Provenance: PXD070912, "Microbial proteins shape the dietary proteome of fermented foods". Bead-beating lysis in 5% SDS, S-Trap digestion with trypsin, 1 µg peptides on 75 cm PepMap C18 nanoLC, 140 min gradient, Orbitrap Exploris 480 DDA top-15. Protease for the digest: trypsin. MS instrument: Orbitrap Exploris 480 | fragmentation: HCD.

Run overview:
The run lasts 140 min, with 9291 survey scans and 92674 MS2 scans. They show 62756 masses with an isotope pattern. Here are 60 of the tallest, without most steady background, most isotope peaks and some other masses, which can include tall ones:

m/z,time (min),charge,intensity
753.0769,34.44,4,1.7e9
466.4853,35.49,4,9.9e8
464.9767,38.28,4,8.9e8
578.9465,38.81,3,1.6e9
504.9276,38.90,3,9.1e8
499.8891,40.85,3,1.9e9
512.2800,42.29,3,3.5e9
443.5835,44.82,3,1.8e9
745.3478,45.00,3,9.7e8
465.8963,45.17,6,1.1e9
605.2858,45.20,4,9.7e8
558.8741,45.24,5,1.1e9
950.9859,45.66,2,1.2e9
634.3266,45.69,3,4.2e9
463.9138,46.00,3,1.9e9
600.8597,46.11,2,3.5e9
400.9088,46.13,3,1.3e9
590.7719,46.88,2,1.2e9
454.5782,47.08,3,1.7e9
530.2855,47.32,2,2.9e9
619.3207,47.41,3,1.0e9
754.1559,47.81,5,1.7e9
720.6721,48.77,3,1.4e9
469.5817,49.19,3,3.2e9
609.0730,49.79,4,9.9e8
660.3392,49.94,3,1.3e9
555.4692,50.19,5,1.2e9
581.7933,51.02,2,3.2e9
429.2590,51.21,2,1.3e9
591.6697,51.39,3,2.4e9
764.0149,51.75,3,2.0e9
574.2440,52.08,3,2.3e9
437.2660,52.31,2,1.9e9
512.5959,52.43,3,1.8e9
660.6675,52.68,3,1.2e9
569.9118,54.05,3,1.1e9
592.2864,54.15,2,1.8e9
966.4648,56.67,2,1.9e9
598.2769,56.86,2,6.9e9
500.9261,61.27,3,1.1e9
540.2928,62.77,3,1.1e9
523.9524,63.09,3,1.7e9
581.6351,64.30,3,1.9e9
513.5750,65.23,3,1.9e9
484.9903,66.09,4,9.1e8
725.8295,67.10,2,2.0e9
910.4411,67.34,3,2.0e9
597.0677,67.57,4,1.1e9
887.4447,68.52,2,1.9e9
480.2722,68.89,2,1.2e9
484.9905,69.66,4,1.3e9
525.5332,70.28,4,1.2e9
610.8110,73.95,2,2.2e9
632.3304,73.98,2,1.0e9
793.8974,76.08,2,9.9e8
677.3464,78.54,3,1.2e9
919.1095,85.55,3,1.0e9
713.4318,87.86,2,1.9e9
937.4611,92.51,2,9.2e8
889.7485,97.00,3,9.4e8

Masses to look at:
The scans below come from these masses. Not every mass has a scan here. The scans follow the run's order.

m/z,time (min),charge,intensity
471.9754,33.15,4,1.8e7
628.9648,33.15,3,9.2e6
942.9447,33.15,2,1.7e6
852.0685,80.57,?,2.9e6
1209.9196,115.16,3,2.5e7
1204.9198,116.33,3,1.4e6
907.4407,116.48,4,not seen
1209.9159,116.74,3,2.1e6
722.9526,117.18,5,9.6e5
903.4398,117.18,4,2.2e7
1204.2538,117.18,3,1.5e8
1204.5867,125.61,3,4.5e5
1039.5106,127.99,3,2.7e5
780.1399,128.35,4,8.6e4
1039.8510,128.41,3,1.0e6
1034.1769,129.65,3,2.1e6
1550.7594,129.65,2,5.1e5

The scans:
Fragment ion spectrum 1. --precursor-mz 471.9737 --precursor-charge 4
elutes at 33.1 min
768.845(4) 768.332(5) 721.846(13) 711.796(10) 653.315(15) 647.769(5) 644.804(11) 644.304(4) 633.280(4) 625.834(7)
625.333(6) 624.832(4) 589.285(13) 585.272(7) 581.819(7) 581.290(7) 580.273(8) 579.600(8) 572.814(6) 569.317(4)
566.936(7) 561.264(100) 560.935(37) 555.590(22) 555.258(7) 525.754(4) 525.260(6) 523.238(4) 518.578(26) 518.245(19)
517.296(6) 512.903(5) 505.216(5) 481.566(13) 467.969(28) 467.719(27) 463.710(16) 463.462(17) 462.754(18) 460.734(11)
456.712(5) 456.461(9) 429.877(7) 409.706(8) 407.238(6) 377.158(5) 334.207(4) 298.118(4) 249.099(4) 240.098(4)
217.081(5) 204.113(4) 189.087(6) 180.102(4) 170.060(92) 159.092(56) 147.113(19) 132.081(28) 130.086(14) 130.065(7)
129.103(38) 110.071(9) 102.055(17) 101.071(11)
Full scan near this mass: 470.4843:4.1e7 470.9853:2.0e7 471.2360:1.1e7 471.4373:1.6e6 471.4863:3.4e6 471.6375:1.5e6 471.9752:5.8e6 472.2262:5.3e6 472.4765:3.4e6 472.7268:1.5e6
Fragment ions: 147.113 is y1 +K; 517.296 is y4 +EQL; 460.734 is y7^2 +SC(+57.02)R; 525.260 is y8^2 +E; 589.285 is y9^2 +Q; 653.315 is y10^2 +Q; 721.846 is y11^2 +H; 481.566 is y11^3; 566.936 is y13^3 +QQ; 129.103 is y1-H2O; 130.086 is y1-NH3; 644.304 is y10-H2O^2; 644.804 is y10-NH3^2; 298.118 is b2-NH3; 467.719 is prec-NH3^4; 101.071 is Q immonium; 102.055 is E immonium; 110.071 is H immonium; 159.092 is W immonium; 467.969 is prec-NH3^4 iso1
Rank 1: WQQHQQESC(+57.02)REQLK 0.99

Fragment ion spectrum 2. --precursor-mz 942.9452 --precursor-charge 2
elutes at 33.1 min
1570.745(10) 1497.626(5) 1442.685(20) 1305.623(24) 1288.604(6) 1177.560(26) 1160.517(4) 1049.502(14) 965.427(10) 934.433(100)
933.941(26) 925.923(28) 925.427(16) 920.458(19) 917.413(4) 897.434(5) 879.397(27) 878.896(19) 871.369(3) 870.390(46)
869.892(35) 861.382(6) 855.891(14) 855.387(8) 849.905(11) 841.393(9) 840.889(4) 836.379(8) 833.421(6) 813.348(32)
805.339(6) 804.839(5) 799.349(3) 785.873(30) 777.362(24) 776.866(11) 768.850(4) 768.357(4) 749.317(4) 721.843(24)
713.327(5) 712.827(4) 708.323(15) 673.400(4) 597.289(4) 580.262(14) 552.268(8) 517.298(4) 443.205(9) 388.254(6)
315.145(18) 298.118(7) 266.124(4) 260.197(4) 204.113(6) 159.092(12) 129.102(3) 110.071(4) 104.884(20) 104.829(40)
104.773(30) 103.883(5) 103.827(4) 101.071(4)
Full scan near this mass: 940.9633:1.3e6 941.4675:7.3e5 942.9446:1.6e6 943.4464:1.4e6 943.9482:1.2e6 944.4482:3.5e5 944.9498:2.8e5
Fragment ions: 260.197 is y2 +LK; 388.254 is y3 +Q; 517.298 is y4 +E; 673.400 is y5 +R; 833.421 is y6 +C(+57.02); 920.458 is y7 +S; 1049.502 is y8 +E; 1177.560 is y9 +Q; 1305.623 is y10 +Q; 1442.685 is y11 +H; 721.843 is y11^2; 1570.745 is y12 +Q; 785.873 is y12^2; 849.905 is y13^2 +Q; 315.145 is b2 +WQ; 443.205 is b3 +Q; 580.262 is b4 +H; 708.323 is b5 +Q; 836.379 is b6 +Q; 965.427 is b7 +E; 1497.626 is b11; 749.317 is b11^2; 813.348 is b12^2 +Q; 869.892 is b13^2 +L; 129.102 is y1-H2O; 1288.604 is y10-NH3; 713.327 is y11-NH3^2; 776.866 is y12-H2O^2; 777.362 is y12-NH3^2; 840.889 is y13-H2O^2; 841.393 is y13-NH3^2; 298.118 is b2-NH3; 804.839 is b12-NH3^2; 861.382 is b13-NH3^2; 552.268 is a4; 933.941 is prec-H2O^2; 934.433 is prec-NH3^2; 266.124 is int QH; 101.071 is Q immonium; 110.071 is H immonium; 159.092 is W immonium; 805.339 is b12-NH3^2 iso1; 870.390 is b13^2 iso1
Rank 1: WQQHQQESC(+57.02)REQLK 0.99

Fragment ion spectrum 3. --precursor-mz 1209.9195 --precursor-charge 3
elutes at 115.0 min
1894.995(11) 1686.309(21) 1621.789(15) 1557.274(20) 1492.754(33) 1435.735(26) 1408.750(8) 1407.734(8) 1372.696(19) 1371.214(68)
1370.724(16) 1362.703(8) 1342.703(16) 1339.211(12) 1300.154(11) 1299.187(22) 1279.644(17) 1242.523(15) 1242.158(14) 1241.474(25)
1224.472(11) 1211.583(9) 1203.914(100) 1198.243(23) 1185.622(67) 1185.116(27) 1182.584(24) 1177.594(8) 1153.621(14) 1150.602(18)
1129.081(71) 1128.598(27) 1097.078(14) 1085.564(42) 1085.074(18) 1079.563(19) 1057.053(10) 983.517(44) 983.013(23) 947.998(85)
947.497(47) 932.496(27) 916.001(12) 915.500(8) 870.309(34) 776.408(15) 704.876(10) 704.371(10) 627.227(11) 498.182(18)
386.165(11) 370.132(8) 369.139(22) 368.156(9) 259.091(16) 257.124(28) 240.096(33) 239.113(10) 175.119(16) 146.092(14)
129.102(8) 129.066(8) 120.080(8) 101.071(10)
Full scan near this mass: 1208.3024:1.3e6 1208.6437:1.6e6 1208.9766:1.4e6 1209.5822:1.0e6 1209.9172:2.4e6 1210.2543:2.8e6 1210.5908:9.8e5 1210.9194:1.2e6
Fragment ions: none made
Rank 1: no peptide assigned

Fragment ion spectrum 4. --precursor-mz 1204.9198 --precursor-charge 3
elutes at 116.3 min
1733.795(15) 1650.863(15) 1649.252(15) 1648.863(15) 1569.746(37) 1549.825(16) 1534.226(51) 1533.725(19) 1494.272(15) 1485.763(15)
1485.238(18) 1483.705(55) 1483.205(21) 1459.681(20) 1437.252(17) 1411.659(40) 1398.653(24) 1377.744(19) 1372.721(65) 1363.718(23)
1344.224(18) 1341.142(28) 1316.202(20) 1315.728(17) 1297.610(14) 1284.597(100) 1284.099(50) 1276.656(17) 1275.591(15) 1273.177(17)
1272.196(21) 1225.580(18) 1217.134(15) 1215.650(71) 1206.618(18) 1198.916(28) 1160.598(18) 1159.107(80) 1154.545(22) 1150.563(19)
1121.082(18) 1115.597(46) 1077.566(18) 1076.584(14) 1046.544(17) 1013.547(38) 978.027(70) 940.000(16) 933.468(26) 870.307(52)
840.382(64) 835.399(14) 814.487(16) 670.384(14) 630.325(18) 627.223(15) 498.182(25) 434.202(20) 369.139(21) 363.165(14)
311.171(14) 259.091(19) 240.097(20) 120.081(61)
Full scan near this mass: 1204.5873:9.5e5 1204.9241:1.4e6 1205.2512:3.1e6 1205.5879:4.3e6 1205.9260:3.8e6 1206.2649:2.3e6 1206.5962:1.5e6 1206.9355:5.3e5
Fragment ions: 940.000 is y16^2; 1077.566 is y19^2 +GFA; 1121.082 is y20^2 +S; 1363.718 is y25^2; 240.097 is b2-NH3; 369.139 is b3-NH3; 1198.916 is prec-H2O^3; 120.081 is F immonium
Rank 1: QQEEENEGSN(+0.98)ILSGFAPEFLKEAFGVN(+0.98)MQIVR 0.15; else QQEEENEGSNILSGFAPEFLKEAFGVNMQ(+0.98)IVR isolated at M+1 0.15; else Q(+0.98)QEEENEGSNILSGFAPEFLKEAFGVNMQIVR(+0.98) 0.10; else QQEEENEGSN(+0.98)ILSGFAPEFLKEAFGVNMQ(+0.98)IVR 0.10; else other 0.50

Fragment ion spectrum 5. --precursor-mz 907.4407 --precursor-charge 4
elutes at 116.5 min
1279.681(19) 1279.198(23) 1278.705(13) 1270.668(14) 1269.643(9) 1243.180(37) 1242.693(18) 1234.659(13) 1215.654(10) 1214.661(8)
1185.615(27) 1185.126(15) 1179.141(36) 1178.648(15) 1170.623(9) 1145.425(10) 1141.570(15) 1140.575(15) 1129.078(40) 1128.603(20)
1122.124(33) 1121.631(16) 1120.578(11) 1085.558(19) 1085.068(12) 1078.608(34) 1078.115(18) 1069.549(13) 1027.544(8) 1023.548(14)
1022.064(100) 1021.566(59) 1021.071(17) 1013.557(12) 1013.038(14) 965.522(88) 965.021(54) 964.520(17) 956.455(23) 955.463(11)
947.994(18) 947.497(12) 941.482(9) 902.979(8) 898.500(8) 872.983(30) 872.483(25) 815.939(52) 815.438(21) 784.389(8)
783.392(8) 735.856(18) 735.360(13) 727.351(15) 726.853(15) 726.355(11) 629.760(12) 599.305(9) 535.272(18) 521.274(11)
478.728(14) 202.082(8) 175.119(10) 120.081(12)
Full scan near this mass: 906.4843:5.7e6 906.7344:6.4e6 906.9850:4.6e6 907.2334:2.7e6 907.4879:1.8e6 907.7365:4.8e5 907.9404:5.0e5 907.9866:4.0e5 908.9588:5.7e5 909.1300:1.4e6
Fragment ions: none made
Rank 1: unknown

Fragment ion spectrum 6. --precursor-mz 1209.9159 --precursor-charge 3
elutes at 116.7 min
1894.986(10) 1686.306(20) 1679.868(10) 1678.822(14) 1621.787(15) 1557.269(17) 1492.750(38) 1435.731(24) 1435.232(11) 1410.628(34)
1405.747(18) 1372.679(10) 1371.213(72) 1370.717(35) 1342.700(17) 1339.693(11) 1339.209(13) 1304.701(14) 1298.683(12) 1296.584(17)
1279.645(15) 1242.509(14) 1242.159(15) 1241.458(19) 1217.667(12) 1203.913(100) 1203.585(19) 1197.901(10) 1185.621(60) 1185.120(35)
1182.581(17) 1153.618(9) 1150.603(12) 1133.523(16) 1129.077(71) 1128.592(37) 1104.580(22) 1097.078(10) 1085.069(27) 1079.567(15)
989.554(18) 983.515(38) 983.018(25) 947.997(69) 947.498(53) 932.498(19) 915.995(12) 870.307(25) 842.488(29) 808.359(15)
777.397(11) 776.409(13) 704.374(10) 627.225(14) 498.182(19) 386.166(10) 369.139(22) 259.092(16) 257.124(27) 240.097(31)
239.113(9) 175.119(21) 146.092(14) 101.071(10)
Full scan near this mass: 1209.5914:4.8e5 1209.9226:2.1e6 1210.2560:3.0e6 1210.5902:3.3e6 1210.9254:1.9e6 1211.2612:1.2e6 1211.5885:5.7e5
Fragment ions: 175.119 is y1 +R; 776.409 is y6; 932.498 is y8 +GV; 1079.567 is y9 +F; 1150.603 is y10 +A; 1279.645 is y11 +E; 704.374 is y12^2 +K; 947.498 is y16^2; 983.018 is y17^2 +A; 1085.069 is y19^2 +GF; 1185.120 is y21^2 +LS; 1298.683 is y23^2 +NI; 1370.717 is y25^2 +GS; 1435.232 is y26^2 +E; 1492.750 is y27^2 +N(+0.98); 1557.269 is y28^2 +E; 1621.787 is y29^2 +E; 1686.306 is y30^2 +E; 257.124 is b2 +QQ; 386.166 is b3 +E; 239.113 is b2-H2O; 240.097 is b2-NH3; 369.139 is b3-NH3; 498.182 is b4-NH3; 627.225 is b5-NH3; 870.307 is b7-H2O; 101.071 is a1; 1203.913 is prec-H2O^3; 259.092 is int EE; 947.997 is y16^2 iso1; 983.515 is y17^2 iso1; 1185.621 is y21^2 iso1; 1371.213 is y25^2 iso1; 1435.731 is y26^2 iso1
Rank 1: QQEEEN(+0.98)EGSNILSGFAPEFLKEAFGVNM(+15.99)QIVR 0.65; else QQEEENEGSN(+0.98)ILSGFAPEFLKEAFGVNM(+15.99)QIVR 0.20; else other 0.15

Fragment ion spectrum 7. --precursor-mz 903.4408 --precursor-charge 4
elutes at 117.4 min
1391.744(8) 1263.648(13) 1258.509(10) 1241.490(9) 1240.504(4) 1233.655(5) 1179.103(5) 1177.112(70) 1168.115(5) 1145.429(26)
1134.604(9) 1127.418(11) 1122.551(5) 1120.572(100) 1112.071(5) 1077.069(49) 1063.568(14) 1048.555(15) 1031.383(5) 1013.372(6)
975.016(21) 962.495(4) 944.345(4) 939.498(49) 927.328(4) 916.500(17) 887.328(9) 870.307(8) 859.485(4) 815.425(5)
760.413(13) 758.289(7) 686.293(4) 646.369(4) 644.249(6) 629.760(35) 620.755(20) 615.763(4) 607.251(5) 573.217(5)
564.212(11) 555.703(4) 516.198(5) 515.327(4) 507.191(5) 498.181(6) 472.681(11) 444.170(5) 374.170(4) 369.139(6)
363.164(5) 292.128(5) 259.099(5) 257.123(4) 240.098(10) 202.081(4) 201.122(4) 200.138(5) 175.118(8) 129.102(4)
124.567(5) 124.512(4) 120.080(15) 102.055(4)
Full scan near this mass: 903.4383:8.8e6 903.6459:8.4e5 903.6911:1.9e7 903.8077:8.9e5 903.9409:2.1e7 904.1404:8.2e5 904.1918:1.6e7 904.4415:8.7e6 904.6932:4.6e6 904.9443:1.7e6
Fragment ions: 175.118 is y1 +R; 515.327 is y4 +QIV; 646.369 is y5 +M; 760.413 is y6 +N; 859.485 is y7 +V; 916.500 is y8 +G; 1063.568 is y9 +F; 1134.604 is y10 +A; 1263.648 is y11 +E; 1391.744 is y12 +K; 939.498 is y16^2; 975.016 is y17^2 +A; 1048.555 is y18^2 +F; 1077.069 is y19^2 +G; 1120.572 is y20^2 +S; 1177.112 is y21^2 +L; 1233.655 is y22^2 +I; 257.123 is b2 +QQ; 644.249 is b5 +EEE; 758.289 is b6 +N; 887.328 is b7 +E; 944.345 is b8 +G; 1031.383 is b9 +S; 1145.429 is b10 +N; 1258.509 is b11 +I; 1112.071 is y20-NH3^2; 1168.115 is y21-H2O^2; 240.098 is b2-NH3; 369.139 is b3-NH3; 498.181 is b4-NH3; 870.307 is b7-NH3; 927.328 is b8-NH3; 1013.372 is b9-H2O; 1127.418 is b10-H2O; 1240.504 is b11-H2O; 1241.490 is b11-NH3; 201.122 is int LS; 202.081 is int SN; 292.128 is int SGF; 363.164 is int SGFA; 374.170 is int PEF; 102.055 is E immonium; 120.080 is F immonium
Rank 1: QQEEENEGSNILSGFAPEFLKEAFGVNMQIVR 0.99

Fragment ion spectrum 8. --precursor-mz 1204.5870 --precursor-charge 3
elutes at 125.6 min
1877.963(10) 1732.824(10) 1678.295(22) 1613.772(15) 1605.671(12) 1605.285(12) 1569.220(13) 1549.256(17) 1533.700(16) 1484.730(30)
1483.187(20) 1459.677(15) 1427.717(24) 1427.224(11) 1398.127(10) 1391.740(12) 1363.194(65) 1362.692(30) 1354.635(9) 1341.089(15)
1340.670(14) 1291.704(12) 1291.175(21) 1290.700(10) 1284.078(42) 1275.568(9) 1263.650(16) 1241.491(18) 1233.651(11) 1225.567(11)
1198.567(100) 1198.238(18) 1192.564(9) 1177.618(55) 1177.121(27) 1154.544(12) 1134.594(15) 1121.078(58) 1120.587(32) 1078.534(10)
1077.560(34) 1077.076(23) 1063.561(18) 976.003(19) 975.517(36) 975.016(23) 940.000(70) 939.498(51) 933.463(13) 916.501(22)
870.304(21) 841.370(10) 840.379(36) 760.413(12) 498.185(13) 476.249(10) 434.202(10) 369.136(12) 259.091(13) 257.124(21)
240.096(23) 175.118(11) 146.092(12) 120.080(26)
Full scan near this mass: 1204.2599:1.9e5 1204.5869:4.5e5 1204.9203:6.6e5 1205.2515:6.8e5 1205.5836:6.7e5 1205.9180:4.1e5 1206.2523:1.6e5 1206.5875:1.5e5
Compared with scan 7, this peptide measures about 1.01 Da heavier. The peaks in common include that scan's y11, y12, y16^2, y17^2, y19^2, y20^2, y21^2 and y22^2.
Fragment ions: 175.118 is y1 +R; 760.413 is y6; 916.501 is y8 +GV; 1063.561 is y9 +F; 1134.594 is y10 +A; 1263.650 is y11 +E; 1391.740 is y12 +K; 1877.963 is y16; 939.498 is y16^2; 975.016 is y17^2 +A; 1077.076 is y19^2 +GF; 1120.587 is y20^2 +S; 1177.121 is y21^2 +L; 1233.651 is y22^2 +I; 1291.175 is y23^2 +N(+0.98); 1363.194 is y25^2 +GS; 1427.717 is y26^2 +E; 1484.730 is y27^2 +N; 1549.256 is y28^2 +E; 1613.772 is y29^2 +E; 1678.295 is y30^2 +E; 257.124 is b2 +QQ; 1605.285 is y29-NH3^2; 240.096 is b2-NH3; 369.136 is b3-NH3; 498.185 is b4-NH3; 870.304 is b7-NH3; 1241.491 is b11-H2O; 1198.567 is prec-H2O^3; 259.091 is int EE; 476.249 is int KEAF; 120.080 is F immonium; 940.000 is y16^2 iso1; 975.517 is y17^2 iso1; 1177.618 is y21^2 iso1
Rank 1: QQEEENEGSN(+0.98)ILSGFAPEFLKEAFGVNMQIVR 0.90

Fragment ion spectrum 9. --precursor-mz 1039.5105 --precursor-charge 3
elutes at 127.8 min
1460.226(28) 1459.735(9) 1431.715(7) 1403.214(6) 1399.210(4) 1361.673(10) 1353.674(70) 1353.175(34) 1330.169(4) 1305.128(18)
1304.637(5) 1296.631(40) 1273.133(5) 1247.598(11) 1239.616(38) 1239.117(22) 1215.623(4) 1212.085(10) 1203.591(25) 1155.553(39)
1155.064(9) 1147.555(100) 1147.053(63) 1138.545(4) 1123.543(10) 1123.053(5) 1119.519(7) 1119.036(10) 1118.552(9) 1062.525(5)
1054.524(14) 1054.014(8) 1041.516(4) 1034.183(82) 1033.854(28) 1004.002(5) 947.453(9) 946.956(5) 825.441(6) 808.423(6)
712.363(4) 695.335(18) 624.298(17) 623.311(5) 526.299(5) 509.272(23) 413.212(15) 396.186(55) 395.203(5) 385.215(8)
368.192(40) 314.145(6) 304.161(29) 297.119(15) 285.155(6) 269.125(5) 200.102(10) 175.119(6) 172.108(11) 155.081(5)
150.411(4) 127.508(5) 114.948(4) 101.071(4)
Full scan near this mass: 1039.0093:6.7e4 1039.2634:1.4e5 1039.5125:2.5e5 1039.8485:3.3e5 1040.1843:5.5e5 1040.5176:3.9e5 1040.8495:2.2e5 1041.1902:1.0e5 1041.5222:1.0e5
Fragment ions: 175.119 is y1 +R; 304.161 is y2 +E; 1155.064 is y21^2; 1304.637 is y24^2 +DAI; 297.119 is b4; 396.186 is b5 +V; 509.272 is b6 +L; 624.298 is b7 +D; 695.335 is b8 +A; 808.423 is b9 +I; 1123.053 is y21-CH4SO^2; 155.081 is a2; 269.125 is a4; 368.192 is a5; 101.071 is Q immonium
Rank 1: (-17.03)-QAGGVLDAIGETIAEIAETTRVM(+15.99)VSGEDER 0.90

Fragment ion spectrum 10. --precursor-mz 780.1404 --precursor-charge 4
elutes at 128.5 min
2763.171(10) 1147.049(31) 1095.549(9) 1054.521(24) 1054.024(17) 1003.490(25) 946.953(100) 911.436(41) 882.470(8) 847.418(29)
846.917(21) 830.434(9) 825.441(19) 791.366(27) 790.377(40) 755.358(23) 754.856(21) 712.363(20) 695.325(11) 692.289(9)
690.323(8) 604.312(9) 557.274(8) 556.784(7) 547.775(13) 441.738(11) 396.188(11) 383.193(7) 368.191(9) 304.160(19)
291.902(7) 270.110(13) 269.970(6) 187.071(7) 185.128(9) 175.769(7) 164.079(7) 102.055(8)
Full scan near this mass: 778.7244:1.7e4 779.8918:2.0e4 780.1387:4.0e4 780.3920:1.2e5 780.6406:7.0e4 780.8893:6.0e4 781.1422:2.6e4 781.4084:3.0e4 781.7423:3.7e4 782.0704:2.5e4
Fragment ions: 304.160 is y2 +ER; 692.289 is y6; 791.366 is y7 +V; 396.188 is y7^2; 690.323 is y12^2; 754.856 is y13^2 +E; 790.377 is y14^2 +A; 846.917 is y15^2 +I; 911.436 is y16^2 +E; 946.953 is y17^2 +A; 1003.490 is y18^2 +I; 1054.024 is y19^2 +T; 1147.049 is y21^2 +GE; 712.363 is b8; 825.441 is b9 +I; 882.470 is b10 +G; 695.325 is b8-NH3; 1095.549 is b12-NH3; 185.128 is int AI; 187.071 is int DA; 102.055 is E immonium; 755.358 is y13^2 iso1; 847.418 is y15^2 iso1; 1054.521 is y19^2 iso1
Rank 1: QAGGVLDAIGETIAEIAETTRVMVSGEDER 0.90

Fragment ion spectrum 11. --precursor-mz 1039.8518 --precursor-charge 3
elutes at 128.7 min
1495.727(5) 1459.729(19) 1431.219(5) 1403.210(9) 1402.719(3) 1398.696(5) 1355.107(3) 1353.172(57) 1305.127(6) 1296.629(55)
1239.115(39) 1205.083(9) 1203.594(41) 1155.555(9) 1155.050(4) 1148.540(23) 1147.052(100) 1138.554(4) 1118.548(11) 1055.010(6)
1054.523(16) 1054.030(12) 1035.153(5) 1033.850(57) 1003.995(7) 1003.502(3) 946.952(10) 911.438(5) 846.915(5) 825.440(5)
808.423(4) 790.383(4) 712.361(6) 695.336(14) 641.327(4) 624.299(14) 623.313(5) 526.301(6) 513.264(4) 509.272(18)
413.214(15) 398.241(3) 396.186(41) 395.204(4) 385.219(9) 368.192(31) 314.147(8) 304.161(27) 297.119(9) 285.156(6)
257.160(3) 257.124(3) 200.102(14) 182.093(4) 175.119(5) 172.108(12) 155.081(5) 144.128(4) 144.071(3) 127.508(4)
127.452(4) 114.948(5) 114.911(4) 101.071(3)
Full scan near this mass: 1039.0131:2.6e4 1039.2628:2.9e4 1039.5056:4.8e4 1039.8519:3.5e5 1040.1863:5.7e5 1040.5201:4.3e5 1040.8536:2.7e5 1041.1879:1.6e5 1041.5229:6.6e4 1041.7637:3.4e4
Same neutral mass as scan 10, in a different charge state and at about the same time. The peaks in common include scan 10's y7^2, y14^2, y15^2, y16^2, y17^2, y18^2, y19^2 and y21^2.
Fragment ions: 175.119 is y1 +R; 304.161 is y2 +E; 396.186 is y7^2; 790.383 is y14^2; 846.915 is y15^2 +I; 911.438 is y16^2 +E; 946.952 is y17^2 +A; 1003.502 is y18^2 +I; 1054.030 is y19^2 +T; 1118.548 is y20^2 +E; 1147.052 is y21^2 +G; 1203.594 is y22^2 +I; 1239.115 is y23^2 +A; 1296.629 is y24^2 +D; 1353.172 is y25^2 +L; 1402.719 is y26^2 +V; 1431.219 is y27^2 +G; 1459.729 is y28^2 +G; 200.102 is b2 +QA; 257.124 is b3 +G; 314.147 is b4 +G; 413.214 is b5 +V; 526.301 is b6 +L; 641.327 is b7 +D; 712.361 is b8 +A; 825.440 is b9 +I; 144.071 is y2-NH3^2; 1138.554 is y21-NH3^2; 182.093 is b2-H2O; 297.119 is b4-NH3; 395.204 is b5-H2O; 509.272 is b6-NH3; 623.313 is b7-H2O; 624.299 is b7-NH3; 695.336 is b8-NH3; 808.423 is b9-NH3; 1398.696 is b28-H2O^2; 101.071 is a1; 172.108 is a2; 385.219 is a5; 1033.850 is prec-H2O^3; 285.156 is int AGGV; 1003.995 is y18^2 iso1; 1054.523 is y19^2 iso1; 1403.210 is y26^2 iso1
Rank 1: QAGGVLDAIGETIAEIAETTRVMVSGEDER 0.99

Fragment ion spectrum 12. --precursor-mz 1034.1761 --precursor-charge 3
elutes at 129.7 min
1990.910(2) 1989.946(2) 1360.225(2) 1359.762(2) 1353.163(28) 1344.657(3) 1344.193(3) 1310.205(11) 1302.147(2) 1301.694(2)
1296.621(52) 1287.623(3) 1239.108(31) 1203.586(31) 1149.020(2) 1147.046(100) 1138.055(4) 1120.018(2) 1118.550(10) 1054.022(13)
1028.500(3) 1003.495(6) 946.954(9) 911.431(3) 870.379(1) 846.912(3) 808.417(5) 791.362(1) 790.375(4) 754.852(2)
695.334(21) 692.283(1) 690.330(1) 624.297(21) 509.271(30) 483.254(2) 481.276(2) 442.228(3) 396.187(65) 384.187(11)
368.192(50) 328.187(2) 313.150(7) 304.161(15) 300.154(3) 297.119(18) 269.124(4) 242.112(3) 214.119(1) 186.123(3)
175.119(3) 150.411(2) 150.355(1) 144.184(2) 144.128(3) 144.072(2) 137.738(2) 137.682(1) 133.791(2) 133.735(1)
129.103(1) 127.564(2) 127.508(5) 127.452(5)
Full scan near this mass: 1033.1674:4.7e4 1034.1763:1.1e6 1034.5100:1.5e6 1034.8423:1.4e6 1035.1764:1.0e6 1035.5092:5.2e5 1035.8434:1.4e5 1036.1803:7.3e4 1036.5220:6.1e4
Relative to scan 9, this peptide measures about 16.00 Da lighter. Recurring here: that scan's b4, b5, b6, b7, b8, b9, y1 and y2. Shifted by that mass, divided by the ion's charge: scan 9's y21^2 to 1147.046, y24^2 to 1296.621.
Fragment ions: 175.119 is y1 +R; 304.161 is y2 +E; 692.283 is y6; 690.330 is y12^2; 754.852 is y13^2 +E; 790.375 is y14^2 +A; 846.912 is y15^2 +I; 911.431 is y16^2 +E; 946.954 is y17^2 +A; 1003.495 is y18^2 +I; 1054.022 is y19^2 +T; 1118.550 is y20^2 +E; 1147.046 is y21^2 +G; 1203.586 is y22^2 +I; 1239.108 is y23^2 +A; 1296.621 is y24^2 +D; 1353.163 is y25^2 +L; 297.119 is b4; 396.187 is b5 +V; 509.271 is b6 +L; 624.297 is b7 +D; 695.334 is b8 +A; 808.417 is b9 +I; 144.072 is y2-NH3^2; 1138.055 is y21-H2O^2; 1287.623 is y24-H2O^2; 1344.657 is y25-NH3^2; 269.124 is a4; 368.192 is a5; 481.276 is a6; 1028.500 is prec-NH3^3; 214.119 is int GGV; 300.154 is int LDA; 328.187 is int VLD
Rank 1: (-17.03)-QAGGVLDAIGETIAEIAETTRVMVSGEDER 0.99

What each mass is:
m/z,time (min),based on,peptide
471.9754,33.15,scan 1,WQQHQQESC(+57.02)REQLK
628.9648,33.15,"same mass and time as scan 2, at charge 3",WQQHQQESC(+57.02)REQLK
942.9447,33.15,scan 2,WQQHQQESC(+57.02)REQLK
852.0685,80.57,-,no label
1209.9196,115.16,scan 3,no label
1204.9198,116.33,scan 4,QQEEENEGSN(+0.98)ILSGFAPEFLKEAFGVN(+0.98)MQIVR (only a guess)
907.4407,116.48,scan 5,no label
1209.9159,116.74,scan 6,QQEEEN(+0.98)EGSNILSGFAPEFLKEAFGVNM(+15.99)QIVR (site uncertain)
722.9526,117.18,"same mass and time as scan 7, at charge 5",QQEEENEGSNILSGFAPEFLKEAFGVNMQIVR
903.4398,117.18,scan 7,QQEEENEGSNILSGFAPEFLKEAFGVNMQIVR
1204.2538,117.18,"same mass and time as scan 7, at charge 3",QQEEENEGSNILSGFAPEFLKEAFGVNMQIVR
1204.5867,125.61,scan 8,QQEEENEGSN(+0.98)ILSGFAPEFLKEAFGVNMQIVR
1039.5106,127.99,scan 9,(-17.03)-QAGGVLDAIGETIAEIAETTRVM(+15.99)VSGEDER
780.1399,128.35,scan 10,QAGGVLDAIGETIAEIAETTRVMVSGEDER
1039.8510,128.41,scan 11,QAGGVLDAIGETIAEIAETTRVMVSGEDER
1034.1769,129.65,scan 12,(-17.03)-QAGGVLDAIGETIAEIAETTRVMVSGEDER
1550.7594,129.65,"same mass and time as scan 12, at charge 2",(-17.03)-QAGGVLDAIGETIAEIAETTRVMVSGEDER